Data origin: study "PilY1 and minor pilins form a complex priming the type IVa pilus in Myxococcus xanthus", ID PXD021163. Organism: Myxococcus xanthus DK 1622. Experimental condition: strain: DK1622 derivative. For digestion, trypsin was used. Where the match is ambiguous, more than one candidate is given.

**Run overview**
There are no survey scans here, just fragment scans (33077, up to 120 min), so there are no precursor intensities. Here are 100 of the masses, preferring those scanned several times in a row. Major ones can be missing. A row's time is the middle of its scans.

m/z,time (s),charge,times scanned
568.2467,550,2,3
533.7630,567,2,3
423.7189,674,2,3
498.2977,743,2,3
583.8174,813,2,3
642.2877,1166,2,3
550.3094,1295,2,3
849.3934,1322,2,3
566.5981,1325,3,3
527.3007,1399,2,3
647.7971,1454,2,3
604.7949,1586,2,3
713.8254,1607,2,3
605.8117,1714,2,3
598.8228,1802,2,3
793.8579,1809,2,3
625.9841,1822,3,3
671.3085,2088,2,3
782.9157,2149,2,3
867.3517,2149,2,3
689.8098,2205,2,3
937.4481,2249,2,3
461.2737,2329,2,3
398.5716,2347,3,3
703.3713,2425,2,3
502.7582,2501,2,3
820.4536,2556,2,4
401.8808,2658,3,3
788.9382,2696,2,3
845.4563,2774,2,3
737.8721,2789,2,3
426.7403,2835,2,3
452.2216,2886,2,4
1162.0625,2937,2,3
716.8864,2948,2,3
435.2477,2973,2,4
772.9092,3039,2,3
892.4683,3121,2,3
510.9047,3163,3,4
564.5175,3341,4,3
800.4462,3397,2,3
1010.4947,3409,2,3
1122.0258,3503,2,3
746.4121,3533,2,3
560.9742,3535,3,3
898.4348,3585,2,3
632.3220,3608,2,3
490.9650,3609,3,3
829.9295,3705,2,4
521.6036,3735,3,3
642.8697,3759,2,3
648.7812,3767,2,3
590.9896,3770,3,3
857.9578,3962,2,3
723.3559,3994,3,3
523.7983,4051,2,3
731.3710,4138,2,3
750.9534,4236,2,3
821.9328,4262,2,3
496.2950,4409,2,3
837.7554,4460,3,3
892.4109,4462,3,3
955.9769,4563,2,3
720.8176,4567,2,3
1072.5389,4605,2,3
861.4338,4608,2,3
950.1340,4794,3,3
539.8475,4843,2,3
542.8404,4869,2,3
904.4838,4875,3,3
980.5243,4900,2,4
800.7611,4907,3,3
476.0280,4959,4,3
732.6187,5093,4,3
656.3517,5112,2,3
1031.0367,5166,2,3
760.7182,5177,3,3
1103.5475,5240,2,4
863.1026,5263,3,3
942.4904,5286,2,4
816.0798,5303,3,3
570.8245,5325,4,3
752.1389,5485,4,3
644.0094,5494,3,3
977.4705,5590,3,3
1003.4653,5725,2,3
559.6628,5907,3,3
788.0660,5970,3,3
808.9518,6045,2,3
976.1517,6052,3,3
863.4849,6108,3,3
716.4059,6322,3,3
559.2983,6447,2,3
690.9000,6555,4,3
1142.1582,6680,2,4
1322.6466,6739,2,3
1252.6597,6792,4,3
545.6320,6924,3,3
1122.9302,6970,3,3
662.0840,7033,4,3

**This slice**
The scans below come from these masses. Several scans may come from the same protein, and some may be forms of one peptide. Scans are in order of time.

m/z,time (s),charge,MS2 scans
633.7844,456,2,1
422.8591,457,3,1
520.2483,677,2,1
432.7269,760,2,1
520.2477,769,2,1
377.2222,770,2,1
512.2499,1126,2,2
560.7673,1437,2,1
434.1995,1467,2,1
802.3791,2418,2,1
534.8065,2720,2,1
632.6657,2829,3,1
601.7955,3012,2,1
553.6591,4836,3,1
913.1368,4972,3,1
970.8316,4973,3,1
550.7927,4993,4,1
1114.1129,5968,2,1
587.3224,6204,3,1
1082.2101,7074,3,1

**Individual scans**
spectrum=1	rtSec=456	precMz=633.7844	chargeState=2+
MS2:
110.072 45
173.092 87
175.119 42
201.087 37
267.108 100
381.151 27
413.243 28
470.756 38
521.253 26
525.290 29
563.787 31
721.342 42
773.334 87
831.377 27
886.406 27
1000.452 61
Peptide call: EHNLHDVSC[+57.0215]R - secure, 99%
Assignments: 110.072 (imm H); 175.119 (y1); 267.108 (b2); 381.151 (b3); 521.253 (y4); 773.334 (y6); 886.406 (y7); 1000.452 (y8)

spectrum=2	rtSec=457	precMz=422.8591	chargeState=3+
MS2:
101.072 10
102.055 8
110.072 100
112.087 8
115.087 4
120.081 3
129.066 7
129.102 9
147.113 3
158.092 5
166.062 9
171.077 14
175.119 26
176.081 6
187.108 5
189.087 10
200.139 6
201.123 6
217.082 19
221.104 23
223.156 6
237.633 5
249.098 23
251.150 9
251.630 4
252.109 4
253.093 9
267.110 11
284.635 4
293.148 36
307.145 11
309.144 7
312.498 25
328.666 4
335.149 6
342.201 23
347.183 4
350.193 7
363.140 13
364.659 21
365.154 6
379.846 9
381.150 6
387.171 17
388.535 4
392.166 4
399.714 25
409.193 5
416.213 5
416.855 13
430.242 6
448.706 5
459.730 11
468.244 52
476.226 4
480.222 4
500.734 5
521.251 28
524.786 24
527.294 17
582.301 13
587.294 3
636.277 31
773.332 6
The same neutral mass as scan 1, at another charge and at about the same time. Shared peaks include that scan's b2, b3, y1, y4 and y6.
Peptide call: EHNLHDVSC[+57.0215]R - secure, 99%
Assignments: 102.055 (a1); 110.072 (imm H); 112.087 (imm R-NH3); 158.092 (y1-NH3); 175.119 (y1); 187.108 (internal-VS); 223.156 (internal-LH-CO); 249.098 (b2-H2O); 251.150 (internal-LH); 252.109 (internal-HN); 253.093 (internal-HD); 267.110 (b2); 307.145 (b5-H2O^2); 335.149 (y2); 363.140 (b3-H2O); 364.659 (b6-H2O^2); 365.154 (b6-NH3^2); 379.846 (y9^3); 381.150 (b3); 387.171 (y6^2); 416.855 (precursor-H2O^3); 476.226 (b4-H2O); 480.222 (internal-NLHD); 500.734 (y8^2); 521.251 (y4); 636.277 (y5); 773.332 (y6)

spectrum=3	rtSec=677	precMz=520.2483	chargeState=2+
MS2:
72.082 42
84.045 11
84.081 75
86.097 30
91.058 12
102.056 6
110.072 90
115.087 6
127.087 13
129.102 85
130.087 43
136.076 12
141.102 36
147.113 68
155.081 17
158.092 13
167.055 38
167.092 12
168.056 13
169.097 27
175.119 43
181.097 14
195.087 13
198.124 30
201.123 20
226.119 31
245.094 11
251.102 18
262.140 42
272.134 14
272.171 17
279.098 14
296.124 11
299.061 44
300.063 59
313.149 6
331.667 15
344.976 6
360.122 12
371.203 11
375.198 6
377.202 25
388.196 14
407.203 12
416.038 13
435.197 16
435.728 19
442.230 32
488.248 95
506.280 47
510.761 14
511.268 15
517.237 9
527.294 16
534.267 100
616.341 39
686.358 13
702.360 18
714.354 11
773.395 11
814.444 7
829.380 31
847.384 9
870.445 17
Peptide call: RDYVPM[+15.9949]DK - secure, 99%
Assignments: 72.082 (imm V); 84.081 (imm K-NH3); 129.102 (y1-H2O); 130.087 (y1-NH3); 136.076 (imm Y); 147.113 (y1); 262.140 (y2); 272.134 (b2); 360.122 (internal-PM[+15.9949]D); 407.203 (a3); 435.197 (b3); 442.230 (y4-CH4SO); 488.248 (precursor-CH4SO^2); 517.237 (b4-NH3); 534.267 (b4); 714.354 (b6-CH4SO); 829.380 (b7-CH4SO)

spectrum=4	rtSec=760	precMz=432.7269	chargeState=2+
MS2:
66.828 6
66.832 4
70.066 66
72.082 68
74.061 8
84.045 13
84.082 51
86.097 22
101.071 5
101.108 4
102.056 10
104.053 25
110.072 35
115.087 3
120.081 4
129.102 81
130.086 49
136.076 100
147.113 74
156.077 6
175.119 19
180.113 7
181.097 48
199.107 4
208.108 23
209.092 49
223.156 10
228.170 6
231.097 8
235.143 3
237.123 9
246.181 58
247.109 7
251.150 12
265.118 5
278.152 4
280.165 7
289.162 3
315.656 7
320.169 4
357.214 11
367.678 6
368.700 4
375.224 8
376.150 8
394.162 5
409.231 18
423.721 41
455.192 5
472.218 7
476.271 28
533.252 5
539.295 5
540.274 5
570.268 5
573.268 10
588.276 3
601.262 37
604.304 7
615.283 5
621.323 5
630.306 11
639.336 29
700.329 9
Peptide call: QPYTEVK - probable, 90%
Assignments: 70.066 (imm P); 72.082 (imm V); 74.061 (imm T); 84.045 (imm E-H2O); 84.082 (imm K-NH3); 101.071 (a1); 101.108 (imm K); 102.056 (imm E); 129.102 (y1-H2O); 130.086 (y1-NH3); 136.076 (imm Y); 147.113 (y1); 208.108 (b2-H2O); 209.092 (b2-NH3); 228.170 (y2-H2O); 231.097 (internal-TE); 237.123 (internal-YT-CO); 246.181 (y2); 247.109 (internal-YT-H2O); 265.118 (internal-YT); 320.169 (y5^2); 357.214 (y3-H2O); 368.700 (y6^2); 375.224 (y3); 376.150 (internal-YTE-H2O); 394.162 (internal-YTE); 423.721 (precursor-H2O^2); 472.218 (b4-H2O); 476.271 (y4); 601.262 (b5-H2O); 621.323 (y5-H2O); 639.336 (y5); 700.329 (b6-H2O)

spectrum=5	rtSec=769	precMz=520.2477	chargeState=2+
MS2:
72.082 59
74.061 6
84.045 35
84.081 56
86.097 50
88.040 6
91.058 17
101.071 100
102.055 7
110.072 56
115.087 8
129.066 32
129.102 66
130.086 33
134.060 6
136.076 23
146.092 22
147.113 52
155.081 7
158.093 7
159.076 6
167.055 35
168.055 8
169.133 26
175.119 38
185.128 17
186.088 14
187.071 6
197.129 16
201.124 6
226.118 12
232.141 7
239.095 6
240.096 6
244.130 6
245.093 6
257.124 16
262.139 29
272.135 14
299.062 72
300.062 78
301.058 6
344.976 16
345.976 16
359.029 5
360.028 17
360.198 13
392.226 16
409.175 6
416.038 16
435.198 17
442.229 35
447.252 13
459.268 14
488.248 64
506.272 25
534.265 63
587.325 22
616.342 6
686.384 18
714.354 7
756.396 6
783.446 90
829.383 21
The same precursor as scan 3, but 2 min later. Shared peaks include scan 3's b2, b3, b4, y1 and y2.
Peptide call: RDYVPM[+15.9949]DK - secure, 99%
Assignments: 72.082 (imm V); 84.081 (imm K-NH3); 88.040 (imm D); 129.102 (y1-H2O); 130.086 (y1-NH3); 136.076 (imm Y); 147.113 (y1); 244.130 (y2-H2O); 262.139 (y2); 272.135 (b2); 409.175 (y3); 435.198 (b3); 442.229 (y4-CH4SO); 488.248 (precursor-CH4SO^2); 506.272 (a4); 534.265 (b4); 714.354 (b6-CH4SO); 829.383 (b7-CH4SO)

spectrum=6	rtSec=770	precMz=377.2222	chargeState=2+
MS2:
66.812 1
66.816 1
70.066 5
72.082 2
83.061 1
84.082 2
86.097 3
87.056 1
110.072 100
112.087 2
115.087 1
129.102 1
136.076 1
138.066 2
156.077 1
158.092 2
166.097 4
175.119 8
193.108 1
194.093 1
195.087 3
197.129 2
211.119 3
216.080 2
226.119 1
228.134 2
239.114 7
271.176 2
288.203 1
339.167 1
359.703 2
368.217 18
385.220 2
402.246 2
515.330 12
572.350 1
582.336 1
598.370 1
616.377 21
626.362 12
Peptide call: unknown

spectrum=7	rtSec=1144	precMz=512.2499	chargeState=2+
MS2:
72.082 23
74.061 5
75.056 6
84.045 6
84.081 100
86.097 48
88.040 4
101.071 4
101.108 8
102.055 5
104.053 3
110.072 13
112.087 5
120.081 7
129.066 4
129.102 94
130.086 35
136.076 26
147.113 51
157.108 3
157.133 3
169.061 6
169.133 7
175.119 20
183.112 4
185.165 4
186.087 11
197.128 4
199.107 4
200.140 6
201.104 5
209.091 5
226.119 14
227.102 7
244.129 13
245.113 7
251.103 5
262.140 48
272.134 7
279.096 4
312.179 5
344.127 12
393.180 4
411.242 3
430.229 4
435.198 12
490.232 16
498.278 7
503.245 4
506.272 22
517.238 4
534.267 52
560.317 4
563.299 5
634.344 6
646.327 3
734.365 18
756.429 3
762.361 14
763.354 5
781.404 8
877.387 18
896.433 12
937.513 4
Against scan 5, the neutral mass is about 16.00 Da lighter. The peaks in common include that scan's b2, b3, b4, y1 and y2. Moved by the same mass: that scan's y3 to 393.180.
Peptide call: RDYVPMDK - secure, 99%
Assignments: 72.082 (imm V); 84.081 (imm K-NH3); 88.040 (imm D); 101.108 (imm K); 104.053 (imm M); 112.087 (imm R-NH3); 129.102 (y1-H2O); 130.086 (y1-NH3); 136.076 (imm Y); 147.113 (y1); 169.133 (internal-VP-CO); 197.128 (internal-VP); 244.129 (y2-H2O); 245.113 (y2-NH3); 251.103 (internal-DY-CO); 262.140 (y2); 272.134 (b2); 279.096 (internal-DY); 344.127 (internal-PMD); 393.180 (y3); 435.198 (b3); 490.232 (y4); 503.245 (precursor-H2O^2); 506.272 (a4); 517.238 (b4-NH3); 534.267 (b4); 734.365 (a6); 762.361 (b6); 877.387 (b7)

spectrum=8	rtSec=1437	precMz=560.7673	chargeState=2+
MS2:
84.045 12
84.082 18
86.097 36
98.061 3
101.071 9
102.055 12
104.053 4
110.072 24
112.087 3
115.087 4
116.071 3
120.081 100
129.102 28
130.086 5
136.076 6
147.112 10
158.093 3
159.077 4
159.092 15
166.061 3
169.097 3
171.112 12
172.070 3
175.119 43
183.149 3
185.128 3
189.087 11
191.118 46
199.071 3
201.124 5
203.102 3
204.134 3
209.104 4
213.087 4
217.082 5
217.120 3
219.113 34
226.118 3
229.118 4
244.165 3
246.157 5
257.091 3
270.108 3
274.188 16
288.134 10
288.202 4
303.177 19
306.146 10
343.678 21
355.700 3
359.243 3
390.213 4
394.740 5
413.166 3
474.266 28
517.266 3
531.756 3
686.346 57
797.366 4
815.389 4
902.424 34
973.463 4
Peptide call: FASEPDAEVR - secure, 99%
Assignments: 84.045 (imm E-H2O); 102.055 (imm E); 112.087 (imm R-NH3); 120.081 (imm F); 158.093 (y1-NH3); 159.077 (internal-AS); 175.119 (y1); 189.087 (internal-SE-CO); 191.118 (a2); 199.071 (internal-SE-H2O); 201.124 (internal-EV-CO); 213.087 (internal-PD); 217.082 (internal-SE); 219.113 (b2); 229.118 (internal-EV); 274.188 (y2); 288.134 (b3-H2O); 306.146 (b3); 343.678 (y6^2); 413.166 (internal-EPDA); 474.266 (y4); 686.346 (y6); 815.389 (y7); 902.424 (y8); 973.463 (y9)

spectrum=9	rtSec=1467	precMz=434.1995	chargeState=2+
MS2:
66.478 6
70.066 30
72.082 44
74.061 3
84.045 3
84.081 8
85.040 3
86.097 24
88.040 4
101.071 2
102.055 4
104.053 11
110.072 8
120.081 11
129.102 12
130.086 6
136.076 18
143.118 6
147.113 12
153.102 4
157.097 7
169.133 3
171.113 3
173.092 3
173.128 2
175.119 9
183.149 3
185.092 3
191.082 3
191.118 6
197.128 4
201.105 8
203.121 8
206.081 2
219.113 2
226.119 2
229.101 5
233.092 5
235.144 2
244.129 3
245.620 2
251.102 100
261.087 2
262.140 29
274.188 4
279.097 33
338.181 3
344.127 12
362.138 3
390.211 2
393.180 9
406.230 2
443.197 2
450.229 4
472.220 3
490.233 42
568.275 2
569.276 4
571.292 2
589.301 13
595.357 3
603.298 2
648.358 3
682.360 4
Relative to scan 7, this peptide measures about 156.10 Da lighter. Recurring here: that scan's y1, y2, y3 and y4. Shifted by that mass: that scan's b3 to 279.097 (b2 here).
Peptide call: DYVPMDK - secure, 99%
Assignments: 70.066 (imm P); 72.082 (imm V); 84.081 (imm K-NH3); 88.040 (a1); 104.053 (imm M); 129.102 (y1-H2O); 130.086 (y1-NH3); 136.076 (imm Y); 147.113 (y1); 169.133 (internal-VP-CO); 197.128 (internal-VP); 201.105 (internal-PM-CO); 229.101 (internal-PM); 244.129 (y2-H2O); 245.620 (y4^2); 251.102 (a2); 261.087 (b2-H2O); 262.140 (y2); 279.097 (b2); 344.127 (internal-PMD); 393.180 (y3); 443.197 (internal-VPMD); 472.220 (y4-H2O); 490.233 (y4); 571.292 (y5-H2O); 589.301 (y5)

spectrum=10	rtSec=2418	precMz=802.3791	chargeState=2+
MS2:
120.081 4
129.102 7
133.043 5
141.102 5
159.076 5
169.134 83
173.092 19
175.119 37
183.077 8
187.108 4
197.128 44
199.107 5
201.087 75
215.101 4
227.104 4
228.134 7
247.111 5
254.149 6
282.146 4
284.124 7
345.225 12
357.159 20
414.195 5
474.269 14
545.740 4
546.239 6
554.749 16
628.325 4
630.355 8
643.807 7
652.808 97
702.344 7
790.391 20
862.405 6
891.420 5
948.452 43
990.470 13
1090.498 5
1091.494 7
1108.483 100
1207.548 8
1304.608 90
Peptide call: EAVPVC[+57.0215]GTC[+57.0215]GVEAVR - secure, 99%
Assignments: 133.043 (imm C(cam)); 159.076 (internal-GT); 169.134 (internal-VP-CO); 173.092 (a2); 175.119 (y1); 183.077 (b2-H2O); 197.128 (internal-VP); 201.087 (b2); 282.146 (b3-H2O); 345.225 (y3); 357.159 (internal-PVC[+57.0215]); 474.269 (y4); 545.740 (y10-H2O^2); 546.239 (y10-NH3^2); 554.749 (y10^2); 630.355 (y6); 643.807 (y12-H2O^2); 652.808 (y12^2); 702.344 (y13^2); 790.391 (y7); 891.420 (y8); 948.452 (y9); 1090.498 (y10-H2O); 1108.483 (y10); 1207.548 (y11); 1304.608 (y12)

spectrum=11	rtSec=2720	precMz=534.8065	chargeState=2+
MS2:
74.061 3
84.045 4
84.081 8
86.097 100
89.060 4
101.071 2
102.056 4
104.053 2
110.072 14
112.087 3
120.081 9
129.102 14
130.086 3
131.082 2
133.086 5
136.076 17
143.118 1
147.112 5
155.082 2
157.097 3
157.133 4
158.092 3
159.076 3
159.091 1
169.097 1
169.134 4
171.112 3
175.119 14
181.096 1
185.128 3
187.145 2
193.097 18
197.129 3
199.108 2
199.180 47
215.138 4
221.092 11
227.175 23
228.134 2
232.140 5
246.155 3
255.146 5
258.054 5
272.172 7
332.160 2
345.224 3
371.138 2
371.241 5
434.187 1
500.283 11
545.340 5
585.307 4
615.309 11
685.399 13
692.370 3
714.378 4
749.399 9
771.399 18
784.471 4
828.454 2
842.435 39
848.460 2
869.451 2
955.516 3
Peptide call: LLAGVDEVPR - secure, 99%
Assignments: 84.045 (imm E-H2O); 86.097 (imm L/I); 102.056 (imm E); 112.087 (imm R-NH3); 129.102 (internal-GV-CO); 157.097 (internal-GV); 157.133 (internal-LA-CO); 158.092 (y1-NH3); 169.134 (internal-VP-CO); 175.119 (y1); 185.128 (internal-LA); 197.129 (internal-VP); 199.180 (a2); 227.175 (b2); 228.134 (internal-AGV); 255.146 (y2-NH3); 272.172 (y2); 371.241 (y3); 500.283 (y4); 615.309 (y5); 714.378 (y6); 771.399 (y7); 842.435 (y8); 955.516 (y9)

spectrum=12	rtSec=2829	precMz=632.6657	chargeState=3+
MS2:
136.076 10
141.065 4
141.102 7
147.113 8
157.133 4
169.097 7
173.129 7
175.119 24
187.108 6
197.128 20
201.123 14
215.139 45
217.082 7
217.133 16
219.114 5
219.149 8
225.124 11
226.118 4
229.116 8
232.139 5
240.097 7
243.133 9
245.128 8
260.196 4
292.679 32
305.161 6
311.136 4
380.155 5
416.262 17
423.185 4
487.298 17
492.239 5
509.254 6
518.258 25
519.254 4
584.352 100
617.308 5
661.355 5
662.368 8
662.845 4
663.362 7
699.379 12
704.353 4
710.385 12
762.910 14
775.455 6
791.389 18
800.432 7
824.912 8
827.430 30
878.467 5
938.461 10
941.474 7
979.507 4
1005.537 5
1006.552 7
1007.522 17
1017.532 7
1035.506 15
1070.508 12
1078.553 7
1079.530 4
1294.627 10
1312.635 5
Peptide call: ELESLRPAEATDPAGIAR - secure, 99%
Assignments: 141.102 (internal-PA-CO); 169.097 (internal-PA); 173.129 (internal-SL-CO); 175.119 (y1); 201.123 (internal-SL); 215.139 (a2); 217.082 (internal-ES); 225.124 (b2-H2O); 226.118 (internal-PAG); 243.133 (b2); 292.679 (y6^2); 416.262 (y4); 487.298 (y5); 492.239 (y10-NH3^2); 584.352 (y6); 662.845 (y13^2); 699.379 (y7); 710.385 (b6-H2O); 762.910 (y15^2); 800.432 (y8); 827.430 (y16^2); 878.467 (b8-H2O); 1007.522 (b9-H2O); 1078.553 (b10-H2O); 1079.530 (b10-NH3); 1294.627 (b12-H2O); 1312.635 (b12)
Apparently also in the isolation window: VEPFSEETLGR/2 at m/z 632.31, with 232.139 (y2); 704.353 (y6); 791.389 (y7); 938.461 (y8); 1035.506 (y9)

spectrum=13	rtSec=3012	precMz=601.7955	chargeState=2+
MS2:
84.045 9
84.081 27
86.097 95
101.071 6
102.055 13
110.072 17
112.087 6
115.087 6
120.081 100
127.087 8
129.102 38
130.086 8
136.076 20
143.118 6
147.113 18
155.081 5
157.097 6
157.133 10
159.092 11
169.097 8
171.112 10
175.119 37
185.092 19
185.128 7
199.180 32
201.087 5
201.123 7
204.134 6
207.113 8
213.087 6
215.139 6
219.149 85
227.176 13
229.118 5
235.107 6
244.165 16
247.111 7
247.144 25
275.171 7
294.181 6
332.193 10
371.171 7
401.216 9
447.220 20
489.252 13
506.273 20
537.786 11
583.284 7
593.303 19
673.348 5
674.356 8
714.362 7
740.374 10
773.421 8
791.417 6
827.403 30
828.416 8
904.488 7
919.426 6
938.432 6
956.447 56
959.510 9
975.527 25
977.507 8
Peptide call: FVESFSPYAR - secure, 99%
Assignments: 84.045 (imm E-H2O); 102.055 (imm E); 112.087 (imm R-NH3); 120.081 (imm F); 136.076 (imm Y); 157.097 (internal-SP-CO); 175.119 (y1); 185.092 (internal-SP); 201.123 (internal-VE-CO); 207.113 (internal-SF-CO); 219.149 (a2); 229.118 (internal-VE); 235.107 (internal-SF); 247.144 (b2); 506.273 (y4); 593.303 (y5); 740.374 (y6); 827.403 (y7); 938.432 (y8-H2O); 956.447 (y8)

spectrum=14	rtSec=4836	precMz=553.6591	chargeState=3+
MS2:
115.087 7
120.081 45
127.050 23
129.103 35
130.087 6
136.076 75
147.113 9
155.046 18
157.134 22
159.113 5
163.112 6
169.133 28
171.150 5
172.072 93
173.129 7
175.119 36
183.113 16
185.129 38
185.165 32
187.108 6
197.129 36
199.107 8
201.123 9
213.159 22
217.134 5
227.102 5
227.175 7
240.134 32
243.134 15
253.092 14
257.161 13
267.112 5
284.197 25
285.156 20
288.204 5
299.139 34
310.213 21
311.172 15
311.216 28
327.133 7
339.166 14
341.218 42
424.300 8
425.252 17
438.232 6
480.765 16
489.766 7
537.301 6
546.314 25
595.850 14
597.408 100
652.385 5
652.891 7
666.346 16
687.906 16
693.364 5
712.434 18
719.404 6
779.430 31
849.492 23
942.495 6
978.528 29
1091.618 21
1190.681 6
Peptide call: GNIALVIEHDPLVIR - secure, 99%
Assignments: 155.046 (b2-NH3); 172.072 (b2); 175.119 (y1); 257.161 (a3); 284.197 (internal-ALV); 285.156 (b3); 288.204 (y2); 310.213 (internal-PLV); 339.166 (b4-NH3); 425.252 (y7^2); 480.765 (y8-H2O^2); 489.766 (y8^2); 537.301 (y9-H2O^2); 546.314 (y9^2); 595.850 (y10^2); 597.408 (y5); 652.385 (y11^2); 652.891 (y11^2 13C); 687.906 (y12^2); 712.434 (y6); 849.492 (y7); 978.528 (y8); 1091.618 (y9); 1190.681 (y10)

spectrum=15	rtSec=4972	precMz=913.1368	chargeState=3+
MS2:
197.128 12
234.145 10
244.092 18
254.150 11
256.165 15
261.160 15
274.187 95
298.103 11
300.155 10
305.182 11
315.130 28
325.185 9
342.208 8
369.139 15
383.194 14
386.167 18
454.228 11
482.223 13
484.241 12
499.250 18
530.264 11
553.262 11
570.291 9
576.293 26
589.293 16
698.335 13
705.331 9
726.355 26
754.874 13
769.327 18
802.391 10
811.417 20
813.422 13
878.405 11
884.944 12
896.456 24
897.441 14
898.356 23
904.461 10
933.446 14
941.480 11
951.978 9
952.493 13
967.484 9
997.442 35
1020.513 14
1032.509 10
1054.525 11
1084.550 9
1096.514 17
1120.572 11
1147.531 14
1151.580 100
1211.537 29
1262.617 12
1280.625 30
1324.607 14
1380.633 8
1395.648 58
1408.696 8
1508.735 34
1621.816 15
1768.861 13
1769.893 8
Peptide call: ALANEAQGTLFLIDEPSAGLHAEDVR - probable, 90%
Assignments: 244.092 (internal-NE); 256.165 (b3); 261.160 (internal-LF); 274.187 (y2); 315.130 (internal-ANE); 386.167 (internal-ANEA); 482.223 (b5-NH3); 499.250 (b5); 553.262 (b6-NH3); 570.291 (b6); 576.293 (y11^2); 589.293 (y5); 726.355 (y6); 754.874 (y14^2); 811.417 (y15^2); 884.944 (y16^2); 896.456 (y8); 941.480 (y17^2); 967.484 (y9); 1020.513 (y19^2); 1054.525 (y10); 1084.550 (y20^2); 1151.580 (y11); 1262.617 (y12-H2O); 1280.625 (y12); 1395.648 (y13); 1508.735 (y14); 1621.816 (y15)

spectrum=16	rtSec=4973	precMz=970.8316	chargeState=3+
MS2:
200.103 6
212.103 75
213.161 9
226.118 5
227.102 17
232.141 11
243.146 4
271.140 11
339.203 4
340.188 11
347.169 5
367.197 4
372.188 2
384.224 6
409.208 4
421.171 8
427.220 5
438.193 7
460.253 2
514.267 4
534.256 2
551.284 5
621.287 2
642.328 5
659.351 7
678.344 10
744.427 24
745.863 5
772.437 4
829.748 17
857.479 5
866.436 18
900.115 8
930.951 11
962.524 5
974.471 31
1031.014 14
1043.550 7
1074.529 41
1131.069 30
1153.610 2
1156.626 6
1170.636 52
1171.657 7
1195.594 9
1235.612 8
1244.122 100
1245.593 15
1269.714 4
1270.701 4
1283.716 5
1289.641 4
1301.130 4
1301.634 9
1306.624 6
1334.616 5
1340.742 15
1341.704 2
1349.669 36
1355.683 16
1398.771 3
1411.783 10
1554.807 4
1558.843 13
Peptide call: VIPNPELSLSEGAIRPWSGQSTTWER - probable, 90%
Assignments: 212.103 (internal-PN); 213.161 (b2); 227.102 (internal-PE); 340.188 (internal-PEL); 427.220 (internal-PELS); 551.284 (internal-PNPEL); 745.863 (y12^2); 866.436 (y15^2); 900.115 (y24^3); 930.951 (y16^2); 974.471 (y17^2); 1031.014 (y18^2); 1074.529 (y19^2); 1131.069 (y20^2); 1195.594 (y21^2); 1235.612 (y22-NH3^2); 1244.122 (y22^2); 1301.130 (y23^2); 1301.634 (y23^2 13C); 1334.616 (y11); 1349.669 (y24^2)
Apparently also in the isolation window: QAAIFAGLPETVPATTLNK/2 at m/z 971.54, with 200.103 (b2); 271.140 (b3); 384.224 (b4); 659.351 (b7); 744.427 (y7); 772.437 (b8); 1170.636 (y11); 1283.716 (y12); 1340.742 (y13); 1411.783 (y14); 1558.843 (y15)

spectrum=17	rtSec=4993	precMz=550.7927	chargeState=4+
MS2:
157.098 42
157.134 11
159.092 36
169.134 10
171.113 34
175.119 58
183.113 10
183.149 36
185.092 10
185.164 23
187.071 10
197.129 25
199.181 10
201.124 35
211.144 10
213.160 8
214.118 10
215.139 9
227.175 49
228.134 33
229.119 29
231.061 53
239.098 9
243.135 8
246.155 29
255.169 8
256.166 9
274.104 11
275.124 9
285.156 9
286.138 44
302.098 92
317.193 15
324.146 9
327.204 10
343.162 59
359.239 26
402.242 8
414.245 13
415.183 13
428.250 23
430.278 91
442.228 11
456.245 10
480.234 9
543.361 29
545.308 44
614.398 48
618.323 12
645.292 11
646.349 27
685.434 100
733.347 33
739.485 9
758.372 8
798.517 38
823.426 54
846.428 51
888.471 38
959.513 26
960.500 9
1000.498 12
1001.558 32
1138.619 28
Peptide call: VGGLDLPSWHHLELTDALAR - secure, 99%
Assignments: 157.098 (b2); 159.092 (imm W); 175.119 (y1); 214.118 (b3); 228.134 (internal-GGL); 246.155 (y2); 256.166 (internal-ALA); 286.138 (internal-GLD); 327.204 (b4); 343.162 (internal-GGLD); 359.239 (y3); 430.278 (y4); 442.228 (b5); 545.308 (y5); 645.292 (internal-PSWHH); 646.349 (y6); 758.372 (internal-PSWHHL); 823.426 (y14^2); 888.471 (y8); 1001.558 (y9); 1138.619 (y10)

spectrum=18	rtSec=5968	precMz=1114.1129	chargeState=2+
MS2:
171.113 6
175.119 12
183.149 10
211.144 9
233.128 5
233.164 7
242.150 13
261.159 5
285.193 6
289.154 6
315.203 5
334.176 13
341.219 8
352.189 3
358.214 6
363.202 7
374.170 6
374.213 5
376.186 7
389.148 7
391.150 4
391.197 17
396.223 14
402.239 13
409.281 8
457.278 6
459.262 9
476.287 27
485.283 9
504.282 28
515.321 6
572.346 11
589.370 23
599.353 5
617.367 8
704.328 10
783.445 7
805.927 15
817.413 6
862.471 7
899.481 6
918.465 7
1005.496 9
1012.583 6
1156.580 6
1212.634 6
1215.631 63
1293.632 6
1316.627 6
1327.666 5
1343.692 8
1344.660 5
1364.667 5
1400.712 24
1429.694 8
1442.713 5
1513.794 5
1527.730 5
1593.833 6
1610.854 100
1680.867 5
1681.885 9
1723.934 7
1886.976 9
Peptide call: LGLGYLPLGQPLSTLSGGEAQR - secure, 99%
Assignments: 171.113 (b2); 175.119 (y1); 183.149 (internal-LP-CO); 211.144 (internal-LP); 334.176 (internal-LGY); 341.219 (b4); 374.213 (y3); 391.197 (internal-GLGY); 396.223 (internal-PLGQ); 476.287 (a5); 504.282 (b5); 589.370 (a6); 599.353 (b6-H2O); 617.367 (b6); 704.328 (y7); 805.927 (y16^2); 817.413 (y8); 862.471 (y17^2); 918.465 (y9); 1005.496 (y10); 1012.583 (b10); 1215.631 (y12); 1343.692 (y13); 1400.712 (y14); 1513.794 (y15); 1593.833 (y16-NH3); 1610.854 (y16); 1723.934 (y17)

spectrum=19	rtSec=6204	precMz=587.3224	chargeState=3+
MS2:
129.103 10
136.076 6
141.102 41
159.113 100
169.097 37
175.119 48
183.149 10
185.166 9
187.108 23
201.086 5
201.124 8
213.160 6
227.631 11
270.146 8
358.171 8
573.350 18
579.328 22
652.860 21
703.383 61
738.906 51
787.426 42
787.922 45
Peptide call: SVPATFLGIWDELRR - secure, 99%
Assignments: 159.113 (a2); 169.097 (b2-H2O); 175.119 (y1); 187.108 (b2); 270.146 (internal-PAT); 573.350 (y4); 579.328 (y9^2); 652.860 (y10^2); 703.383 (y11^2); 738.906 (y12^2); 787.426 (y13^2); 787.922 (y13^2 13C)

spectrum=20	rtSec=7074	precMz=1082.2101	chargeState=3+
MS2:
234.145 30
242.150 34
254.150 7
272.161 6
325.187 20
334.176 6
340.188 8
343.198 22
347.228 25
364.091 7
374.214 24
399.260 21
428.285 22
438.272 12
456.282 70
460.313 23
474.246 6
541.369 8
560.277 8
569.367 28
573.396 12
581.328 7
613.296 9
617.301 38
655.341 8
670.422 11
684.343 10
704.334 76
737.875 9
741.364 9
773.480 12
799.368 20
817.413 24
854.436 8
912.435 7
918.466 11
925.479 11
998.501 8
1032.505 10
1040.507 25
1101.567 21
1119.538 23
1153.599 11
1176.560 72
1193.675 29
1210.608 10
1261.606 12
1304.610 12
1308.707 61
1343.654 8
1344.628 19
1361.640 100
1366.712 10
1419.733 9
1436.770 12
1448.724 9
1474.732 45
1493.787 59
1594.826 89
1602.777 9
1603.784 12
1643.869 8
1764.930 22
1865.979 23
Peptide call: VAAPLEC[+57.0215]LADLGVGYLQLGQGSNTLSGGEAQR - secure, 99%
Assignments: 242.150 (b3); 334.176 (internal-GYL); 340.188 (internal-PLE); 374.214 (y3); 560.277 (y5); 581.328 (b6); 617.301 (y6); 704.334 (y7); 737.875 (y15^2); 741.364 (b7); 817.413 (y8); 854.436 (b8); 918.466 (y9); 925.479 (b9); 1032.505 (y10); 1040.507 (b10); 1119.538 (y11); 1153.599 (b11); 1176.560 (y12); 1210.608 (b12); 1304.610 (y13); 1344.628 (y14-NH3); 1361.640 (y14); 1366.712 (b14); 1474.732 (y15); 1602.777 (y16); 1603.784 (y16 13C); 1865.979 (b18-H2O)
Apparently also in the isolation window: ALITGITGQDGSYLAELLLSK/2 at m/z 1082.11, with 234.145 (y2); 347.228 (y3); 399.260 (b4); 456.282 (b5); 460.313 (y4); 569.367 (b6); 573.396 (y5); 773.480 (y7); 1193.675 (y11); 1308.707 (y12); 1436.770 (y13); 1493.787 (y14); 1594.826 (y15); 1764.930 (y17)

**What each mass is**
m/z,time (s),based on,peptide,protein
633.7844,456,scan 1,EHNLHDVSC[+57.0215]R,uvrA
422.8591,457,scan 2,EHNLHDVSC[+57.0215]R,uvrA
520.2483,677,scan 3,RDYVPM[+15.9949]DK,gltA
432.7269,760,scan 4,QPYTEVK,-
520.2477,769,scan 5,RDYVPM[+15.9949]DK,gltA
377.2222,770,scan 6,unlabelled,-
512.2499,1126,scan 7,RDYVPMDK,gltA
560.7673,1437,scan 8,FASEPDAEVR,uvrA
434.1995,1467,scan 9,DYVPMDK,gltA
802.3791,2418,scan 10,EAVPVC[+57.0215]GTC[+57.0215]GVEAVR,uvrA
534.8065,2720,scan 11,LLAGVDEVPR,uvrA
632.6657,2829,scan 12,ELESLRPAEATDPAGIAR,uvrA
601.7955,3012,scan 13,FVESFSPYAR,uvrA
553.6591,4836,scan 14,GNIALVIEHDPLVIR,uvrA
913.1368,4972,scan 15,ALANEAQGTLFLIDEPSAGLHAEDVR,uvrA
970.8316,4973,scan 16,VIPNPELSLSEGAIRPWSGQSTTWER,uvrA
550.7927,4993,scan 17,VGGLDLPSWHHLELTDALAR,uvrA
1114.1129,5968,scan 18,LGLGYLPLGQPLSTLSGGEAQR,uvrA
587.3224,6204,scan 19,SVPATFLGIWDELRR,uvrA
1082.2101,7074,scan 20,VAAPLEC[+57.0215]LADLGVGYLQLGQGSNTLSGGEAQR,uvrA

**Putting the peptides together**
- Scans 1, 2, 8, 10, 11, 12, 13, 14, 15, 16, 17, 18, 19 and 20: 13 peptides of UvrABC system protein A (uvrA, Q1D9R5). These scans cover residues 53-62, 115-129, 185-202, 293-318, 409-428, 521-535, 574-583, 694-703, 795-816, 822-847, 944-953, 1511-1525 and 1619-1650 of its 1767 residues.
- Scans 3, 5, 7 and 9: 2 peptides of Citrate synthase (gltA, Q1D6L0). These scans cover residues 422-429 of its 433 residues.